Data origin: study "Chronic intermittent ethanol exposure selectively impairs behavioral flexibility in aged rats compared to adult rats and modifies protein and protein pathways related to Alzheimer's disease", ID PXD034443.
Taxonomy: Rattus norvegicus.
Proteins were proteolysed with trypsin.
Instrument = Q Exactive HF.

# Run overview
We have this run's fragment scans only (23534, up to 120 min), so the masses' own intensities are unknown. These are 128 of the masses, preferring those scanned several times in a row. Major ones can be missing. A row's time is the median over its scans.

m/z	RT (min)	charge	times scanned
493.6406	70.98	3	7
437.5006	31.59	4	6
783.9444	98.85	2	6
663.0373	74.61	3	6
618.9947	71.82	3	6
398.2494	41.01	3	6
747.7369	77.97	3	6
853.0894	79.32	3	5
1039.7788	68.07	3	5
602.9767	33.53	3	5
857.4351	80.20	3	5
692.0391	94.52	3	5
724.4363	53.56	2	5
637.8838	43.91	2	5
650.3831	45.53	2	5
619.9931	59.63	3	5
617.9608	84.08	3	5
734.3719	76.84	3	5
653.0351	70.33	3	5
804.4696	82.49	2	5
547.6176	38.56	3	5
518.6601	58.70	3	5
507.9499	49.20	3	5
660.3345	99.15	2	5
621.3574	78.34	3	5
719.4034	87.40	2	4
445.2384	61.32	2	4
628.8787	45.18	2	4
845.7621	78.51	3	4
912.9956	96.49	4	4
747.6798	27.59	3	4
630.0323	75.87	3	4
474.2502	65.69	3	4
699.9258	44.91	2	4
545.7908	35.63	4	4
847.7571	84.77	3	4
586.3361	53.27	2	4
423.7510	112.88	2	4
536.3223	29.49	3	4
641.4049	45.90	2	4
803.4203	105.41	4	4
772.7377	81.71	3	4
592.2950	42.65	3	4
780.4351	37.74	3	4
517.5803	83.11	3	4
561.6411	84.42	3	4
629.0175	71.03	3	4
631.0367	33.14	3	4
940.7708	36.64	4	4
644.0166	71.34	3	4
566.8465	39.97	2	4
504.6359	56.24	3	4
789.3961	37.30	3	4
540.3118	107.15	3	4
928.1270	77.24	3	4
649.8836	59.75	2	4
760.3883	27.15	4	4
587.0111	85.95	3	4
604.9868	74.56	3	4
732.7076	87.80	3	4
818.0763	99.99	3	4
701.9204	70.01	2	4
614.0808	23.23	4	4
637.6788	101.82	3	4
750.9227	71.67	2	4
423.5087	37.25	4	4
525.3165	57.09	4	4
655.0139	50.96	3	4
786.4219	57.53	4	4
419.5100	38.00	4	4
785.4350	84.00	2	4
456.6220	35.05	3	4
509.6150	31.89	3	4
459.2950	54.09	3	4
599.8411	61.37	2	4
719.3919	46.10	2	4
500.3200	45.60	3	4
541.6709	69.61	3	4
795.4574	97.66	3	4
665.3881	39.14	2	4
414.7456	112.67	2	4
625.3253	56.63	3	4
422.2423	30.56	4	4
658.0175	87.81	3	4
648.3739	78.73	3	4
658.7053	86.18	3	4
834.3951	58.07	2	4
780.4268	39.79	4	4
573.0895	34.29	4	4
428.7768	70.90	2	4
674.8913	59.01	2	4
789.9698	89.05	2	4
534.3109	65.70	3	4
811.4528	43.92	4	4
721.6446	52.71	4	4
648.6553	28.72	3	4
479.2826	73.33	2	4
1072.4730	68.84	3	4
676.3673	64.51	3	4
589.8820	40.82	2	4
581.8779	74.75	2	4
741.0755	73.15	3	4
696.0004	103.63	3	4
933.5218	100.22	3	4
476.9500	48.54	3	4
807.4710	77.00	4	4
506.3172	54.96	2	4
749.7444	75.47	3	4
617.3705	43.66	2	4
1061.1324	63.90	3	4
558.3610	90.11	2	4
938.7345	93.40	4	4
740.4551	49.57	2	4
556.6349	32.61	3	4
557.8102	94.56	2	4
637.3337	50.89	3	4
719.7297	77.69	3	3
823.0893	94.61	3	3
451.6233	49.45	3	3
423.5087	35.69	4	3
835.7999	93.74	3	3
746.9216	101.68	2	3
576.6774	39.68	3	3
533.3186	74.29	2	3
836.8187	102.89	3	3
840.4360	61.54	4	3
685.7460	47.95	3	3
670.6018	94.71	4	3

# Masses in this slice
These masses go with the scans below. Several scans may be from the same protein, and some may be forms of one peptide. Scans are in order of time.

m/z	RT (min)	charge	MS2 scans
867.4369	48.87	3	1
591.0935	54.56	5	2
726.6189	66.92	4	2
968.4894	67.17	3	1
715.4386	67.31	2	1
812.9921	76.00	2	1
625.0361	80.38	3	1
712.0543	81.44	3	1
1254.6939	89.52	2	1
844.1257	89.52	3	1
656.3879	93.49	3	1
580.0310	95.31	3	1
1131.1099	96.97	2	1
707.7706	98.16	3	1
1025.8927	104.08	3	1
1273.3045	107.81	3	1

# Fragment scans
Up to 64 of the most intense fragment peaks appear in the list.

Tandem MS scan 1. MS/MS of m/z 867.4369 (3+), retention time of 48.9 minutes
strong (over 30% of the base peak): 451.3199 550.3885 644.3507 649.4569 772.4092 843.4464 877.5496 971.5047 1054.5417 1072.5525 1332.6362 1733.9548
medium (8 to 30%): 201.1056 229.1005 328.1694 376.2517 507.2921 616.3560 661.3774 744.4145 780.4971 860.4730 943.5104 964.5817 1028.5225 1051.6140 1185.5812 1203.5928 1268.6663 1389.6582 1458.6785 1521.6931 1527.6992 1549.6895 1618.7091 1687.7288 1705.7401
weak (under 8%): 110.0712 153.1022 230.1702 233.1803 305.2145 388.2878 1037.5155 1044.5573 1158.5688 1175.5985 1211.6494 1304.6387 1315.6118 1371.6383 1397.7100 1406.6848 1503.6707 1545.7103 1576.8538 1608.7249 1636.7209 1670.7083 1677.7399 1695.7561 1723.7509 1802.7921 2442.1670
Peak identities: y5 at 877.5496, b7-H2O at 1054.5417, b4 at 772.4092, y2 at 550.3885, b6 at 971.5047, y1 at 451.3199, b5 at 843.4464, b3 at 644.3507, b9 at 1332.6362, b7 at 1072.5525, y3 at 649.4569, b10 at 1389.6582, b2 at 507.2921, y4 at 780.4971, y6 at 964.5817, b13-H2O at 1705.7401, b8-H2O at 1185.5812, a11 at 1521.6931, y7 at 1051.6140, b8 at 1203.5928, a6 at 943.5104, y9 at 1268.6663, internal-PM at 229.1005, b11 at 1549.6895, a4 at 744.4145, b12-H2O at 1618.7091, a3 at 616.3560, internal-PMV at 328.1694, internal-PM-CO at 201.1056, b1 at 376.2517, b10-H2O at 1371.6383, Imm-H at 110.0712, b12 at 1636.7209, a7 at 1044.5573, a8 at 1175.5985, b9-NH3 at 1315.6118, a13 at 1695.7561, intact tag at 305.2145, y10 at 1397.7100, a9 at 1304.6387, b13 at 1723.7509, y8 at 1211.6494, b14-H2O at 1802.7921, a12 at 1608.7249
Interpretation: [+304.2071]-AMHQAQTMEGC[+57.0215]SSPMVVK[+304.2071]
Estimated confidence: firm, 99%
Other possibilities: none

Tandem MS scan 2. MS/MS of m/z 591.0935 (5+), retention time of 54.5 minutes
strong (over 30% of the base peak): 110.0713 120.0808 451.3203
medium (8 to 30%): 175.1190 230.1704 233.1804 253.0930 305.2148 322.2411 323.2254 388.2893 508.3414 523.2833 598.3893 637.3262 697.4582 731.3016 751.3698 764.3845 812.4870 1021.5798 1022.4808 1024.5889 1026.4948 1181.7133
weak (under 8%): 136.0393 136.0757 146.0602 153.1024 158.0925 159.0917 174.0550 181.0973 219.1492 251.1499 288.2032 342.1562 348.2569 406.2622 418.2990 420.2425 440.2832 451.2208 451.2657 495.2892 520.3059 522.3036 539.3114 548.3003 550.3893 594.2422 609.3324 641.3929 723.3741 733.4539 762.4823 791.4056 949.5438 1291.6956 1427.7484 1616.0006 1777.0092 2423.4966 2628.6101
Peak identities: Imm-H at 110.0713, y1 at 451.3203, Imm-F at 120.0808, intact tag at 305.2148, y2 at 598.3893, b3 at 751.3698, b2 at 637.3262, y4 at 812.4870, b1 at 523.2833, y3 at 697.4582, internal-HD at 253.0930, y5 at 949.5438, Imm-W at 159.0917, y9 at 1427.7484, a2 at 609.3324, a1 at 495.2892, a3 at 723.3741, internal-LH at 251.1499, internal-HFG at 342.1562
Interpretation: [+304.2071]-W[+31.9898]NNTPM[+15.9949]DEALHFGHHDVFK[+304.2071]
Estimated confidence: fair, 80%
Other possibilities: [+304.2071]-W[+31.9898]NNTP[+15.9949]MDEALHFGHHDVFK[+304.2071], speculative, 10%
The peaks do not settle the modification site.

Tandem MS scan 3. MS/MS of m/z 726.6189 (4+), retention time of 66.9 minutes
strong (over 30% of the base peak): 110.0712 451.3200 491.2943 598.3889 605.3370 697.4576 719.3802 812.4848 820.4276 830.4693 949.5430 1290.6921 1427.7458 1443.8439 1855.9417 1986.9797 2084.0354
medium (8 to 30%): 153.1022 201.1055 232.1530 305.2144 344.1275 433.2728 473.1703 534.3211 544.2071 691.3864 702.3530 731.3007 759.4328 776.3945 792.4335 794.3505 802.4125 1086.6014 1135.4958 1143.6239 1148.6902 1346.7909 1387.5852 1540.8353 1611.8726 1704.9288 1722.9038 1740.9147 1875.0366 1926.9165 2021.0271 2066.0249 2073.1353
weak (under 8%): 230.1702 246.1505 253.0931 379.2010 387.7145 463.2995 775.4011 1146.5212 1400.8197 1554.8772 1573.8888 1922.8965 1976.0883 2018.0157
Peak identities: y15 at 2084.0354, b3 at 719.3802, b2 at 605.3370, b4 at 820.4276, Imm-H at 110.0712, y9 at 1427.7458, y2 at 598.3889, y13 at 1855.9417, y5 at 949.5430, y4 at 812.4848, y3 at 697.4576, b1 at 491.2943, y14 at 1986.9797, y1 at 451.3200, y8 at 1290.6921, y10 at 1540.8353, y7 at 1143.6239, y11 at 1611.8726, b4-H2O at 802.4125, y12 at 1740.9147, internal-PMD at 344.1275, intact tag at 305.2144, y6 at 1086.6014, a4 at 792.4335, y15-H2O at 2066.0249, b3-NH3 at 702.3530, a3 at 691.3864, internal-PMDE at 473.1703, y12-H2O at 1722.9038, internal-PMDEA at 544.2071, internal-HD at 253.0931, a1 at 463.2995, b7-NH3 at 1146.5212
Interpretation: [+304.2071]-WNNTPMDEALHFGHHDVFK[+304.2071]
Estimated confidence: firm, 99%
Other possibilities: none
Apparently also in the isolation window: [+304.2071]-QTPQAPTGLMEPPTPVTPVVQRPR (4+, m/z 726.15): b2 at 534.3211, b4 at 759.4328, b5 at 830.4693, y10 at 1148.6902, y12 at 1346.7909, y13 at 1443.8439

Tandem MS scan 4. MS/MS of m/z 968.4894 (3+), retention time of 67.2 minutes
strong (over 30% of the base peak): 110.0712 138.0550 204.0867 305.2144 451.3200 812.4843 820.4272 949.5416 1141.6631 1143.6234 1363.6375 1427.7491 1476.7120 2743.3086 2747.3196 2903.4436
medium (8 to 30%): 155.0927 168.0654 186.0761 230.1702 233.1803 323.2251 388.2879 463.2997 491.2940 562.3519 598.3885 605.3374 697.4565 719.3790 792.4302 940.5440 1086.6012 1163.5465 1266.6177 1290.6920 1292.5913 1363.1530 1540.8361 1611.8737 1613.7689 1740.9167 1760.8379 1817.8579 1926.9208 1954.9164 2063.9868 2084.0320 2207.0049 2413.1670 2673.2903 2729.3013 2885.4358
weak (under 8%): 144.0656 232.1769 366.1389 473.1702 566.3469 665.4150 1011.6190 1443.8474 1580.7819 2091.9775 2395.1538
Same neutral mass as scan 3, in a different charge state and at about the same time. The peaks in common include scan 3's y6, y7, y8, y9, y10, y11, y12 and y15.
Peak identities: precursor at 2903.4436, y5 at 949.5416, b4 at 820.4272, Imm-H at 110.0712, y4 at 812.4843, b9 at 1363.6375, y1 at 451.3200, intact tag at 305.2144, b10 at 1476.7120, y9 at 1427.7491, y7 at 1143.6234, y3 at 697.4565, y15 at 2084.0320, y2 at 598.3885, y8 at 1290.6920, b16 at 2207.0049, b7 at 1163.5465, b3 at 719.3790, b11 at 1613.7689, y6 at 1086.6012, b1 at 491.2940, y12 at 1740.9167, a14 at 1926.9208, b13 at 1817.8579, b8 at 1292.5913, b14 at 1954.9164, y18 at 2413.1670, y10 at 1540.8361, a1 at 463.2997, a4 at 792.4302, b2 at 605.3374, b12 at 1760.8379, a15 at 2063.9868, y11 at 1611.8737, y18-H2O at 2395.1538, internal-PMDE at 473.1702, b15 at 2091.9775
Interpretation: [+304.2071]-WNNTPMDEALHFGHHDVFK[+304.2071]
Estimated confidence: firm, 99%
Other possibilities: none

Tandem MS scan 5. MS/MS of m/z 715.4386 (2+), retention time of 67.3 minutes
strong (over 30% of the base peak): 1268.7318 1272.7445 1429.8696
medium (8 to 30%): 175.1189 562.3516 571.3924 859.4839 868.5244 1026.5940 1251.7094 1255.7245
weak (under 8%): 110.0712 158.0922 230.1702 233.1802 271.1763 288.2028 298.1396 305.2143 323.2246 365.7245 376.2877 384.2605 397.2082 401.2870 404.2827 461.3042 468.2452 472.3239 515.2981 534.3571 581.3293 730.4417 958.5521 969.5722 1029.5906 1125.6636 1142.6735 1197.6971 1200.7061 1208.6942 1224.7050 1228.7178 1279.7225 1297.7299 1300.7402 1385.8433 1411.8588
Peak identities: precursor at 1429.8696, y10 at 1026.5940, b6 at 859.4839, y8 at 868.5244, y1 at 175.1189, b3 at 562.3516, y5 at 571.3924, b1 at 404.2827, b7 at 958.5521, a1 at 376.2877, b8 at 1029.5906, intact tag at 305.2143, b9 at 1142.6735, b2 at 461.3042, internal-PAE at 298.1396, b5 at 730.4417, y9 at 969.5722, y2-NH3 at 271.1763, internal-PAEVAL at 581.3293, internal-PAEVA at 468.2452, a3 at 534.3571, internal-PAEV at 397.2082, y4 at 472.3239, y3 at 401.2870, y3-NH3 at 384.2605, y1-NH3 at 158.0922, y2 at 288.2028
Interpretation: [+304.2071]-VGTPAEVALIR
Estimated confidence: firm, 99%
Other possibilities: none

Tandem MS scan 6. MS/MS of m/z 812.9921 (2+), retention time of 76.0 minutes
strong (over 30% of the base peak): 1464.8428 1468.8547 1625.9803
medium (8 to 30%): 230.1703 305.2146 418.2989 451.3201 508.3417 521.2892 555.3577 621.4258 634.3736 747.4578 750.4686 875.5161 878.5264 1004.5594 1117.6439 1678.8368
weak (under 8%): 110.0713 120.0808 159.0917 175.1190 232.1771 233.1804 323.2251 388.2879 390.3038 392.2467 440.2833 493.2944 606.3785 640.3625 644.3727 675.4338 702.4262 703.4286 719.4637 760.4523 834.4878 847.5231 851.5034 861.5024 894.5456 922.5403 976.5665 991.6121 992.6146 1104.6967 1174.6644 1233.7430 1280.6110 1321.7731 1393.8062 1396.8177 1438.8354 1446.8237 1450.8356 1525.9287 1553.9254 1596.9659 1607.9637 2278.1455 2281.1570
Peak identities: b6 at 1004.5594, b3 at 634.3736, b4 at 747.4578, b2 at 521.2892, y2 at 508.3417, b5 at 875.5161, b7 at 1117.6439, y3 at 621.4258, y4 at 750.4686, y5 at 878.5264, intact tag at 305.2146, y1 at 451.3201, y6 M+1 at 992.6146, y6 at 991.6121, b1 at 392.2467, a3 at 606.3785, b8 at 1174.6644, y7 at 1104.6967, y5-NH3 at 861.5024, y8 at 1233.7430, a2 at 493.2944, a6 at 976.5665, a5 at 847.5231, a4 at 719.4637
Interpretation: [+304.2071]-SEILQELGK[+304.2071]
Estimated confidence: firm, 99%
Other possibilities: none

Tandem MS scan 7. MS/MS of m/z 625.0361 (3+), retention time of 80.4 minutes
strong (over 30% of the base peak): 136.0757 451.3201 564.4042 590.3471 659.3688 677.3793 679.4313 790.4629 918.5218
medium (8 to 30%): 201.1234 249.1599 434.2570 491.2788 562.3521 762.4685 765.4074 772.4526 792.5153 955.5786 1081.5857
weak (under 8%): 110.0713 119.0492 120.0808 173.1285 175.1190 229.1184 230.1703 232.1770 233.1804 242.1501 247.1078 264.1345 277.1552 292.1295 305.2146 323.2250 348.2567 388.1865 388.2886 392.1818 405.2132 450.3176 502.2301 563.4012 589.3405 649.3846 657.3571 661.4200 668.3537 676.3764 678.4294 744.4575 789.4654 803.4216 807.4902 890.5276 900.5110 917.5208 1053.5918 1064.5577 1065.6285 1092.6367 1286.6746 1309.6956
Peak identities: b4 at 677.3793, b4-H2O at 659.3688, y3 at 679.4313, b6 at 918.5218, y1 at 451.3201, Imm-Y at 136.0757, y2 at 564.4042, b5 at 790.4629, b3 at 590.3471, b5-H2O at 772.4526, y4 at 792.5153, y5 at 955.5786, b7 at 1081.5857, b2 at 491.2788, a5 at 762.4685, a3 at 562.3521, internal-YL-CO at 249.1599, b1 at 434.2570, internal-SI at 201.1234, internal-SI-CO at 173.1285, intact tag at 305.2146, internal-IQ at 242.1501, internal-YLD at 392.1818, a6 at 890.5276, internal-QY-CO at 264.1345, y3-H2O at 661.4200, internal-YL at 277.1552, internal-LD at 229.1184, a4 at 649.3846, internal-QY at 292.1295, a7 at 1053.5918, b9 at 1309.6956, y6-H2O at 1065.6285, b6-H2O at 900.5110, b7-NH3 at 1064.5577, internal-IQY at 405.2132
Interpretation: [+304.2071]-EGVSIQYLDLK[+304.2071]
Estimated confidence: firm, 99%
Other possibilities: none

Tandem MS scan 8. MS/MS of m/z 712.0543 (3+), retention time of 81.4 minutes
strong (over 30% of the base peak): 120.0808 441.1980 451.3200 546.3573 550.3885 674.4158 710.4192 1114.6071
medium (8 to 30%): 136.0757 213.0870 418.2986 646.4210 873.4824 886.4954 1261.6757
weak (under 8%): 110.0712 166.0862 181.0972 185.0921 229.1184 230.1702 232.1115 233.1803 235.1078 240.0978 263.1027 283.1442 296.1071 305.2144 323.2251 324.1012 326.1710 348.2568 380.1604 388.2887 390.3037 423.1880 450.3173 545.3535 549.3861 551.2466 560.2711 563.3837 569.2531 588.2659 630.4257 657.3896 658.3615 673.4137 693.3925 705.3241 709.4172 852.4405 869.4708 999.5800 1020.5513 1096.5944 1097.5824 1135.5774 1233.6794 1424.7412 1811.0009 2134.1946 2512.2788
Peak identities: b3 at 674.4158, y1 at 451.3200, y3 at 710.4192, b7 at 1114.6071, internal-PDLD at 441.1980, Imm-F at 120.0808, b2 at 546.3573, y2 at 550.3885, b5 at 886.4954, Imm-Y at 136.0757, b1 at 418.2986, y4 at 873.4824, internal-PD at 213.0870, b8 at 1261.6757, a3 at 646.4210, b6 at 999.5800, intact tag at 305.2144, y5 at 1020.5513, b5-NH3 at 869.4708, internal-PDL at 326.1710, a1 at 390.3037, y6 at 1135.5774, internal-YC[+57.0215] at 324.1012, internal-DF-CO at 235.1078, internal-PDLDF at 588.2659, a8 at 1233.6794, b7-NH3 at 1097.5824, internal-DF at 263.1027, b3-NH3 at 657.3896, internal-PD-CO at 185.0921, b9 at 1424.7412, internal-DL at 229.1184, b7-H2O at 1096.5944, internal-YC[+57.0215]-CO at 296.1071, y3-NH3 at 693.3925
Interpretation: [+304.2071]-IQQPDLDFYC[+57.0215]VK[+304.2071]
Estimated confidence: firm, 99%
Other possibilities: none

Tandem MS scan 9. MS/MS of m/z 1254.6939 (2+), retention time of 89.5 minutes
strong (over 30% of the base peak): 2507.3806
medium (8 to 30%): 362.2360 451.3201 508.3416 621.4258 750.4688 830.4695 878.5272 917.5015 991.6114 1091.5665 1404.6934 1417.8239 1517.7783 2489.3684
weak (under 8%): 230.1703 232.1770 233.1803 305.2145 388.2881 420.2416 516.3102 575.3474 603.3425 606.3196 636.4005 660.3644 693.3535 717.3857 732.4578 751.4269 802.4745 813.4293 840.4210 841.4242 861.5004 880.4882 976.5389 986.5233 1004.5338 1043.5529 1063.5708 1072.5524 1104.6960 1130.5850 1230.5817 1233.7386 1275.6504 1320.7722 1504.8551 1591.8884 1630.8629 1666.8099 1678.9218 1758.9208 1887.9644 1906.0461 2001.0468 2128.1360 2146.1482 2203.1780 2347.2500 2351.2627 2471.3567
Relative to scan 6, the neutral mass is about 883.40 Da heavier. The peaks in common include that scan's y1, y2, y3, y4, y5, y6, y7 and y8. Moved by the same mass: that scan's b1 to 1275.6504 (b12 here), b2 to 1404.6934 (b13 here), b3 to 1517.7783 (b14 here), b4 to 1630.8629 (b15 here), b5 to 1758.9208 (b16 here).
Peak identities: y2 at 508.3416, b10 at 1091.5665, y10 at 1417.8239, y3 at 621.4258, y6 at 991.6114, b7 at 830.4695, y4 at 750.4688, y1 at 451.3201, y5 at 878.5272, b1 at 362.2360, b13 at 1404.6934, b14 at 1517.7783, b8 at 917.5015, b9 at 1004.5338, b15 at 1630.8629, y7 at 1104.6960, b6 at 717.3857, y11 at 1504.8551, intact tag at 305.2145, b4 at 603.3425, y13 at 1678.9218, b12 at 1275.6504, a7 at 802.4745, y12 at 1591.8884, b17 at 1887.9644, b16 at 1758.9208, b5 at 660.3644, b9-H2O at 986.5233, a10 at 1063.5708, b3 at 516.3102, y5-NH3 at 861.5004, b18 at 2001.0468, y8 at 1233.7386, a9 at 976.5389, y16 at 1906.0461, y9 at 1320.7722, y4-H2O at 732.4578, a4 at 575.3474
Interpretation: [+304.2071]-GPGSGGLSSSPSEILQELGK[+304.2071]
Estimated confidence: firm, 99%
Other possibilities: none
Apparently also in the isolation window: [+304.2071]-DWSFPYEFSYGADGGAK[+304.2071] (2+, m/z 1253.12): b2 at 606.3196, y4 at 636.4005, b3 at 693.3535, y5 at 751.4269, b4 at 840.4210

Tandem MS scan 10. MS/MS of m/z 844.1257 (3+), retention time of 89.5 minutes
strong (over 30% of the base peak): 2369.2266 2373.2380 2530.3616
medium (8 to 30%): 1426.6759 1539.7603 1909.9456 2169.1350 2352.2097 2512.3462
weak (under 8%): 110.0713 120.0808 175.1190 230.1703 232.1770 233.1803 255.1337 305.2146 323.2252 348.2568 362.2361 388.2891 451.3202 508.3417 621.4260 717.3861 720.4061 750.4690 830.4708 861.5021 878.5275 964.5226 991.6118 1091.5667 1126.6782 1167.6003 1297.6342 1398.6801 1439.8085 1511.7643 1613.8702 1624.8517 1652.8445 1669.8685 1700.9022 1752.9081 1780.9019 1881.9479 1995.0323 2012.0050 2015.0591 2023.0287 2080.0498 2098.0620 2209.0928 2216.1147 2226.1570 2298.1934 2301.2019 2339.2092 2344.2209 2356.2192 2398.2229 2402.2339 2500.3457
Against scan 9, this peptide measures about 21.98 Da heavier. The peaks in common include that scan's b7, b10, y1, y2, y3, y4, y5 and y6. Shifted by that mass: scan 9's b13 to 1426.6759, b14 to 1539.7603, b15 to 1652.8445, b16 to 1780.9019, b17 to 1909.9456.
Peak identities: precursor at 2530.3616, b13 at 1426.6759, b17 at 1909.9456, y19 at 2169.1350, b14 at 1539.7603, y2 at 508.3417, b15 at 1652.8445, b16 at 1780.9019, y3 at 621.4260, b1 at 362.2361, y4 at 750.4690, b18 at 2023.0287, y1 at 451.3202, y5 at 878.5275, intact tag at 305.2146, a13 at 1398.6801, y6 at 991.6118, a17 at 1881.9479, y13 at 1700.9022, y10 at 1439.8085, a14 at 1511.7643, b6 at 717.3861, b19 at 2080.0498, a16 at 1752.9081, y12 at 1613.8702, b7 at 830.4708, y5-NH3 at 861.5021, a15 at 1624.8517, y10²⁺ at 720.4061, b10 at 1091.5667, y16²⁺ at 964.5226, a18 at 1995.0323, y17 at 2015.0591
Interpretation: [+304.2071]-GPGSGGLSSSPSEILQELGK[+304.2071] and a sodium ion in place of a proton (+21.982 Da), position not fixed by the fragments
Estimated confidence: good, 90%
Other possibilities: none

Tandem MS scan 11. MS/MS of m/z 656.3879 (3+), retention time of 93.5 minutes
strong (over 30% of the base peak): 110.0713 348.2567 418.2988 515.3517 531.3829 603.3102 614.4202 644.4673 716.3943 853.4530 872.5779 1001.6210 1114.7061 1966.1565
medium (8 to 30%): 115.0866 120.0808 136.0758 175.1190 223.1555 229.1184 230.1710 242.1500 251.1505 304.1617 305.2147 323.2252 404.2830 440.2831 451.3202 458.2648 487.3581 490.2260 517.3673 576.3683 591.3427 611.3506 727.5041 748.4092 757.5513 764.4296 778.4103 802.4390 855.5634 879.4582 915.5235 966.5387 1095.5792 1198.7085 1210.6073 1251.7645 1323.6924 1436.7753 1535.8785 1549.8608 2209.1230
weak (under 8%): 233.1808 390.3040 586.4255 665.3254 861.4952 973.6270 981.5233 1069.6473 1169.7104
Peak identities: Imm-H at 110.0713, y7 at 853.4530, y6 at 716.3943, b3 at 644.4673, b6 at 1001.6210, y5 at 603.3102, b2 at 531.3829, b5 at 872.5779, b7 at 1114.7061, b1 at 418.2988, y10 at 1210.6073, y1 at 175.1190, y4 at 490.2260, y2 at 304.1617, y11 at 1323.6924, intact tag at 305.2147, b4 at 757.5513, internal-IH at 251.1505, b8 at 1251.7645, y12 at 1436.7753, y9 at 1095.5792, y8 at 966.5387, internal-IH-CO at 223.1555, y13 at 1549.8608, internal-ID at 229.1184, a1 at 390.3040, a6 at 973.6270
Interpretation: [+304.2071]-ILIIDEIHLLGEER
Estimated confidence: firm, 99%
Other possibilities: none

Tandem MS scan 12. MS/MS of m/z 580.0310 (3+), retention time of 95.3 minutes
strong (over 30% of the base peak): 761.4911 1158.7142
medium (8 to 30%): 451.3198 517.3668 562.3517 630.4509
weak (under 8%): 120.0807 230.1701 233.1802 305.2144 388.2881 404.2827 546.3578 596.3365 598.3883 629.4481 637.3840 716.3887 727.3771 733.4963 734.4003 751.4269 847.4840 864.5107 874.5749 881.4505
Peak identities: b8 at 1158.7142, b4 at 761.4911, b3 at 630.4509, y1 at 451.3198, y2-H2O at 562.3517, b2 at 517.3668, y3 at 637.3840, b5 at 874.5749, y4 at 751.4269, b1 at 404.2827, y4-NH3 at 734.4003, y5-NH3 at 847.4840, intact tag at 305.2144, y5 at 864.5107, a4 at 733.4963
Interpretation: [+304.2071]-VIIMILNGEK[+304.2071]
Estimated confidence: firm, 99%
Other possibilities: none

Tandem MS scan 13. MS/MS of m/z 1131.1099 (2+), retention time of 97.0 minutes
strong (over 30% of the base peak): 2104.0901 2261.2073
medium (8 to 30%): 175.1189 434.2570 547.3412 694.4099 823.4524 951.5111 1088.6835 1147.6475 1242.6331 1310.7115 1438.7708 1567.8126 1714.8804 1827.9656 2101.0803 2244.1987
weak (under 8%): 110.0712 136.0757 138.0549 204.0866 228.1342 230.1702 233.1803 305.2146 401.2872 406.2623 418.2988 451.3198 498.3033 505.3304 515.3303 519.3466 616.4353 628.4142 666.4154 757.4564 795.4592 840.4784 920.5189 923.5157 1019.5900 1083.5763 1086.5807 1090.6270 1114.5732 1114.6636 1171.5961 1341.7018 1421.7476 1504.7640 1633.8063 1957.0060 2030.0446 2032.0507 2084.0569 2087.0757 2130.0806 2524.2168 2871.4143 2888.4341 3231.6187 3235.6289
Peak identities: precursor at 2261.2073, b1 at 434.2570, y10 at 1147.6475, y12 at 1438.7708, y14 at 1714.8804, y11 at 1310.7115, y13 at 1567.8126, b5 at 951.5111, b4 at 823.4524, y15 at 1827.9656, b2 at 547.3412, b8 at 1242.6331, b3 at 694.4099, y1 at 175.1189, y5 at 628.4142, b7 at 1171.5961, b9 at 1341.7018, b6 at 1114.5732, y7 at 920.5189, a1 at 406.2623, y8 at 1019.5900, y12-NH3 at 1421.7476, y9 at 1090.6270, intact tag at 305.2146, a3 at 666.4154, b11 at 1633.8063, y4 at 515.3303, y6 at 757.4564, b14-NH3 at 1957.0060, Imm-Y at 136.0757, a2 at 519.3466, a5 at 923.5157, a6 at 1086.5807, a4 at 795.4592, y4-NH3 at 498.3033, b10 at 1504.7640, y3 at 401.2872, internal-IN at 228.1342
Interpretation: [+304.2071]-ELFEQYGAVYEINILR
Estimated confidence: firm, 99%
Other possibilities: none

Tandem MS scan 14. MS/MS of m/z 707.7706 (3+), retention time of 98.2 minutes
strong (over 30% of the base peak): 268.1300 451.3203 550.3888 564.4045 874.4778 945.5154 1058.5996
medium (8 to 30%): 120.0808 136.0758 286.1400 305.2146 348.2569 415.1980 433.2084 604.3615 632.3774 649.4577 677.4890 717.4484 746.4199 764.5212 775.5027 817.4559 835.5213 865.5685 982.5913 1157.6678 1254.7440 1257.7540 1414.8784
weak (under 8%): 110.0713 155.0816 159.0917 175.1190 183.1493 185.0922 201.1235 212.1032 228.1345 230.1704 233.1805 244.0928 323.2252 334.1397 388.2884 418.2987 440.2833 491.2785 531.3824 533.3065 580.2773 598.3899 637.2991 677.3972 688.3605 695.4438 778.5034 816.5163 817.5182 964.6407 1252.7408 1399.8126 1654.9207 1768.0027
Peak identities: b7 at 945.5154, y1 at 451.3203, b6 at 874.4778, b8 at 1058.5996, y2 at 564.4045, b5 at 817.4559, b4 at 746.4199, b9 at 1157.6678, y5 at 865.5685, y4 at 764.5212, b3 at 632.3774, intact tag at 305.2146, y3 at 677.4890, y6 at 964.6407, b2 at 533.3065, internal-VT at 201.1235
Interpretation: [+304.2071]-PMVNAGAIVVTSLIK[+304.2071]
Estimated confidence: firm, 99%
Other possibilities: none

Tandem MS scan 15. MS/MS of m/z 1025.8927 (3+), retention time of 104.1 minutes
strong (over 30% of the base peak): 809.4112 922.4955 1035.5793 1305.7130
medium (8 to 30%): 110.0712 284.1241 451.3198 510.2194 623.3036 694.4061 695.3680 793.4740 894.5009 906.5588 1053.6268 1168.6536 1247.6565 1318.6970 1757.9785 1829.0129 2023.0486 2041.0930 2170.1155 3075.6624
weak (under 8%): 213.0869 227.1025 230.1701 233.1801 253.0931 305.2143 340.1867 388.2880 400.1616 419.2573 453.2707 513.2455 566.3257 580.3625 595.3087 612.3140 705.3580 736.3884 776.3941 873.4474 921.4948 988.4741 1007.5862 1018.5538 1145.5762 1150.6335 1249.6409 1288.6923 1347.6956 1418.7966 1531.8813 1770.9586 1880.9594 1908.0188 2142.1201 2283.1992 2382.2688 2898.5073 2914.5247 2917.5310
Peak identities: b6 at 1035.5793, b5 at 922.4955, b4 at 809.4112, y8 at 1305.7130, y3 at 694.4061, y4 at 793.4740, precursor at 3075.6624, y15 at 2041.0930, y7 at 1168.6536, b15 at 2023.0486, y6 at 1053.6268, b8 at 1247.6565, Imm-H at 110.0712, y5 at 906.5588, b3 at 695.3680, y13 at 1829.0129, y1 at 451.3198, y12 at 1757.9785, b9 at 1318.6970, internal-PDAPE at 510.2194, a5 at 894.5009, b16 at 2170.1155, internal-PDAPEL at 623.3036, internal-PDA at 284.1241, y2 at 580.3625, b1 at 419.2573, internal-PEL at 340.1867, y9 at 1418.7966, a6 at 1007.5862, b17 at 2283.1992, internal-HD at 253.0931, b2 at 566.3257, internal-PE at 227.1025, internal-IHDF at 513.2455, b6-NH3 at 1018.5538, y8-NH3 at 1288.6923, internal-PD at 213.0869, internal-HDF at 400.1616, intact tag at 305.2143, a16 at 2142.1201, y10 at 1531.8813, internal-PELIHD at 705.3580, b14 at 1908.0188, b18 at 2382.2688, y7-H2O at 1150.6335, b13 at 1770.9586, internal-PELI at 453.2707
Interpretation: [+304.2071]-NFENLIPDAPELIHDFLVNEK[+304.2071]
Estimated confidence: firm, 99%
Other possibilities: none

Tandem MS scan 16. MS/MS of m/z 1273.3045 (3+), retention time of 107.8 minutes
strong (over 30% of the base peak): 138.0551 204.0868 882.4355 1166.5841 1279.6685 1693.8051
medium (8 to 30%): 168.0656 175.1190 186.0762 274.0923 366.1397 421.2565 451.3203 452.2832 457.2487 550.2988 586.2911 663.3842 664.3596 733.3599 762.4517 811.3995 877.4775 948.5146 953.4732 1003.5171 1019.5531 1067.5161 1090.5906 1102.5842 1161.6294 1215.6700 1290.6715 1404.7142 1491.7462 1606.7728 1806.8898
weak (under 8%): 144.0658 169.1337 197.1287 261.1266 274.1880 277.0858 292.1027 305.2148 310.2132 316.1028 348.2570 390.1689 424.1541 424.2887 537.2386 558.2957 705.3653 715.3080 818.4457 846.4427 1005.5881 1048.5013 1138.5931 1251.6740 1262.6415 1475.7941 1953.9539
Peak identities: b8 at 1166.5841, b9 at 1279.6685, y16 at 1693.8051, b5 at 882.4355, b4 at 811.3995, y9 at 1019.5531, y6 at 762.4517, b1 at 452.2832, b6 at 953.4732, b7 at 1067.5161, b9-CH4SO at 1215.6700, y10 at 1090.5906, y14 at 1491.7462, b8-CH4SO at 1102.5842, internal-PVLM[+15.9949]E at 586.2911, y8 at 948.5146, y11 at 1161.6294, y1 at 175.1190, y7 at 877.4775, y15 at 1606.7728, y17 at 1806.8898, y3 at 421.2565, internal-PVLM[+15.9949]EF at 733.3599, y13 at 1404.7142, y12 at 1290.6715, b3 at 664.3596, internal-PVLM[+15.9949] at 457.2487, y5 at 663.3842, b7-CH4SO at 1003.5171, y4 at 550.2988, a8 at 1138.5931, internal-PV at 197.1287, internal-PV-CO at 169.1337, b11 at 1475.7941, internal-M[+15.9949]EF at 424.1541, internal-VIP at 310.2132, internal-LM[+15.9949]E at 390.1689, y2 at 274.1880, internal-LM[+15.9949]EF at 537.2386, a9 at 1251.6740, b9-NH3 at 1262.6415, internal-LM[+15.9949] at 261.1266, internal-M[+15.9949]E at 277.0858, y18 at 1953.9539, a1 at 424.2887, intact tag at 305.2148
Interpretation: [+304.2071]-FPDM[+15.9949]AANVIPVLM[+15.9949]EFLSDSNEAAAADVLEFVR
Estimated confidence: firm, 99%
Other possibilities: none

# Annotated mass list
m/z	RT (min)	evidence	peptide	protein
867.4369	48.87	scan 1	[+304.2071]-AMHQAQTMEGC[+57.0215]SSPMVVK[+304.2071]	Celf1
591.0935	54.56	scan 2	[+304.2071]-W[+31.9898]NNTPM[+15.9949]DEALHFGHHDVFK[+304.2071] (site uncertain)	Gls
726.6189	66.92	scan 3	[+304.2071]-WNNTPMDEALHFGHHDVFK[+304.2071]	Gls
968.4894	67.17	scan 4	[+304.2071]-WNNTPMDEALHFGHHDVFK[+304.2071]	Gls
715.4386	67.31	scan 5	[+304.2071]-VGTPAEVALIR	Slc25a11
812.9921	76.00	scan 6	[+304.2071]-SEILQELGK[+304.2071]	Gls
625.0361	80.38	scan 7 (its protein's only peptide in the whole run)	[+304.2071]-EGVSIQYLDLK[+304.2071]	Nup133 (rests on one peptide)
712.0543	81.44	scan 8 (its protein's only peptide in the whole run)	[+304.2071]-IQQPDLDFYC[+57.0215]VK[+304.2071]	Mindy1 (rests on one peptide)
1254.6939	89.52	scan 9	[+304.2071]-GPGSGGLSSSPSEILQELGK[+304.2071]	Gls
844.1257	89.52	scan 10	[+304.2071]-GPGSGGLSSSPSEILQELGK[+304.2071] plus a sodium ion in place of a proton (+21.982 Da), site not determined	Gls
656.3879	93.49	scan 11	[+304.2071]-ILIIDEIHLLGEER	Ascc3
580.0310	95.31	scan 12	[+304.2071]-VIIMILNGEK[+304.2071]	Copb1
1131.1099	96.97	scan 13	[+304.2071]-ELFEQYGAVYEINILR	Celf1
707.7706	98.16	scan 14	[+304.2071]-PMVNAGAIVVTSLIK[+304.2071]	Gls
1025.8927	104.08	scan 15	[+304.2071]-NFENLIPDAPELIHDFLVNEK[+304.2071]	Copb1
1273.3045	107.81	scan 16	[+304.2071]-FPDM[+15.9949]AANVIPVLM[+15.9949]EFLSDSNEAAAADVLEFVR	Copb1

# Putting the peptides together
- Scans 1 and 13: 2 peptides of CUGBP Elav-like family member 1 (Celf1, Q4QQT3). These scans cover residues 34-49 and 167-184 of its 487 residues.
- Scans 2, 3, 4, 6, 9, 10 and 14: 4 peptides of Glutaminase kidney isoform, mitochondrial (Gls, P13264). These scans cover residues 66-85, 337-351 and 624-642 of its 674 residues.
- Scans 12, 15 and 16: 3 peptides of Coatomer subunit beta (Copb1, P23514). These scans cover residues 45-54, 165-185 and 394-425 of its 953 residues.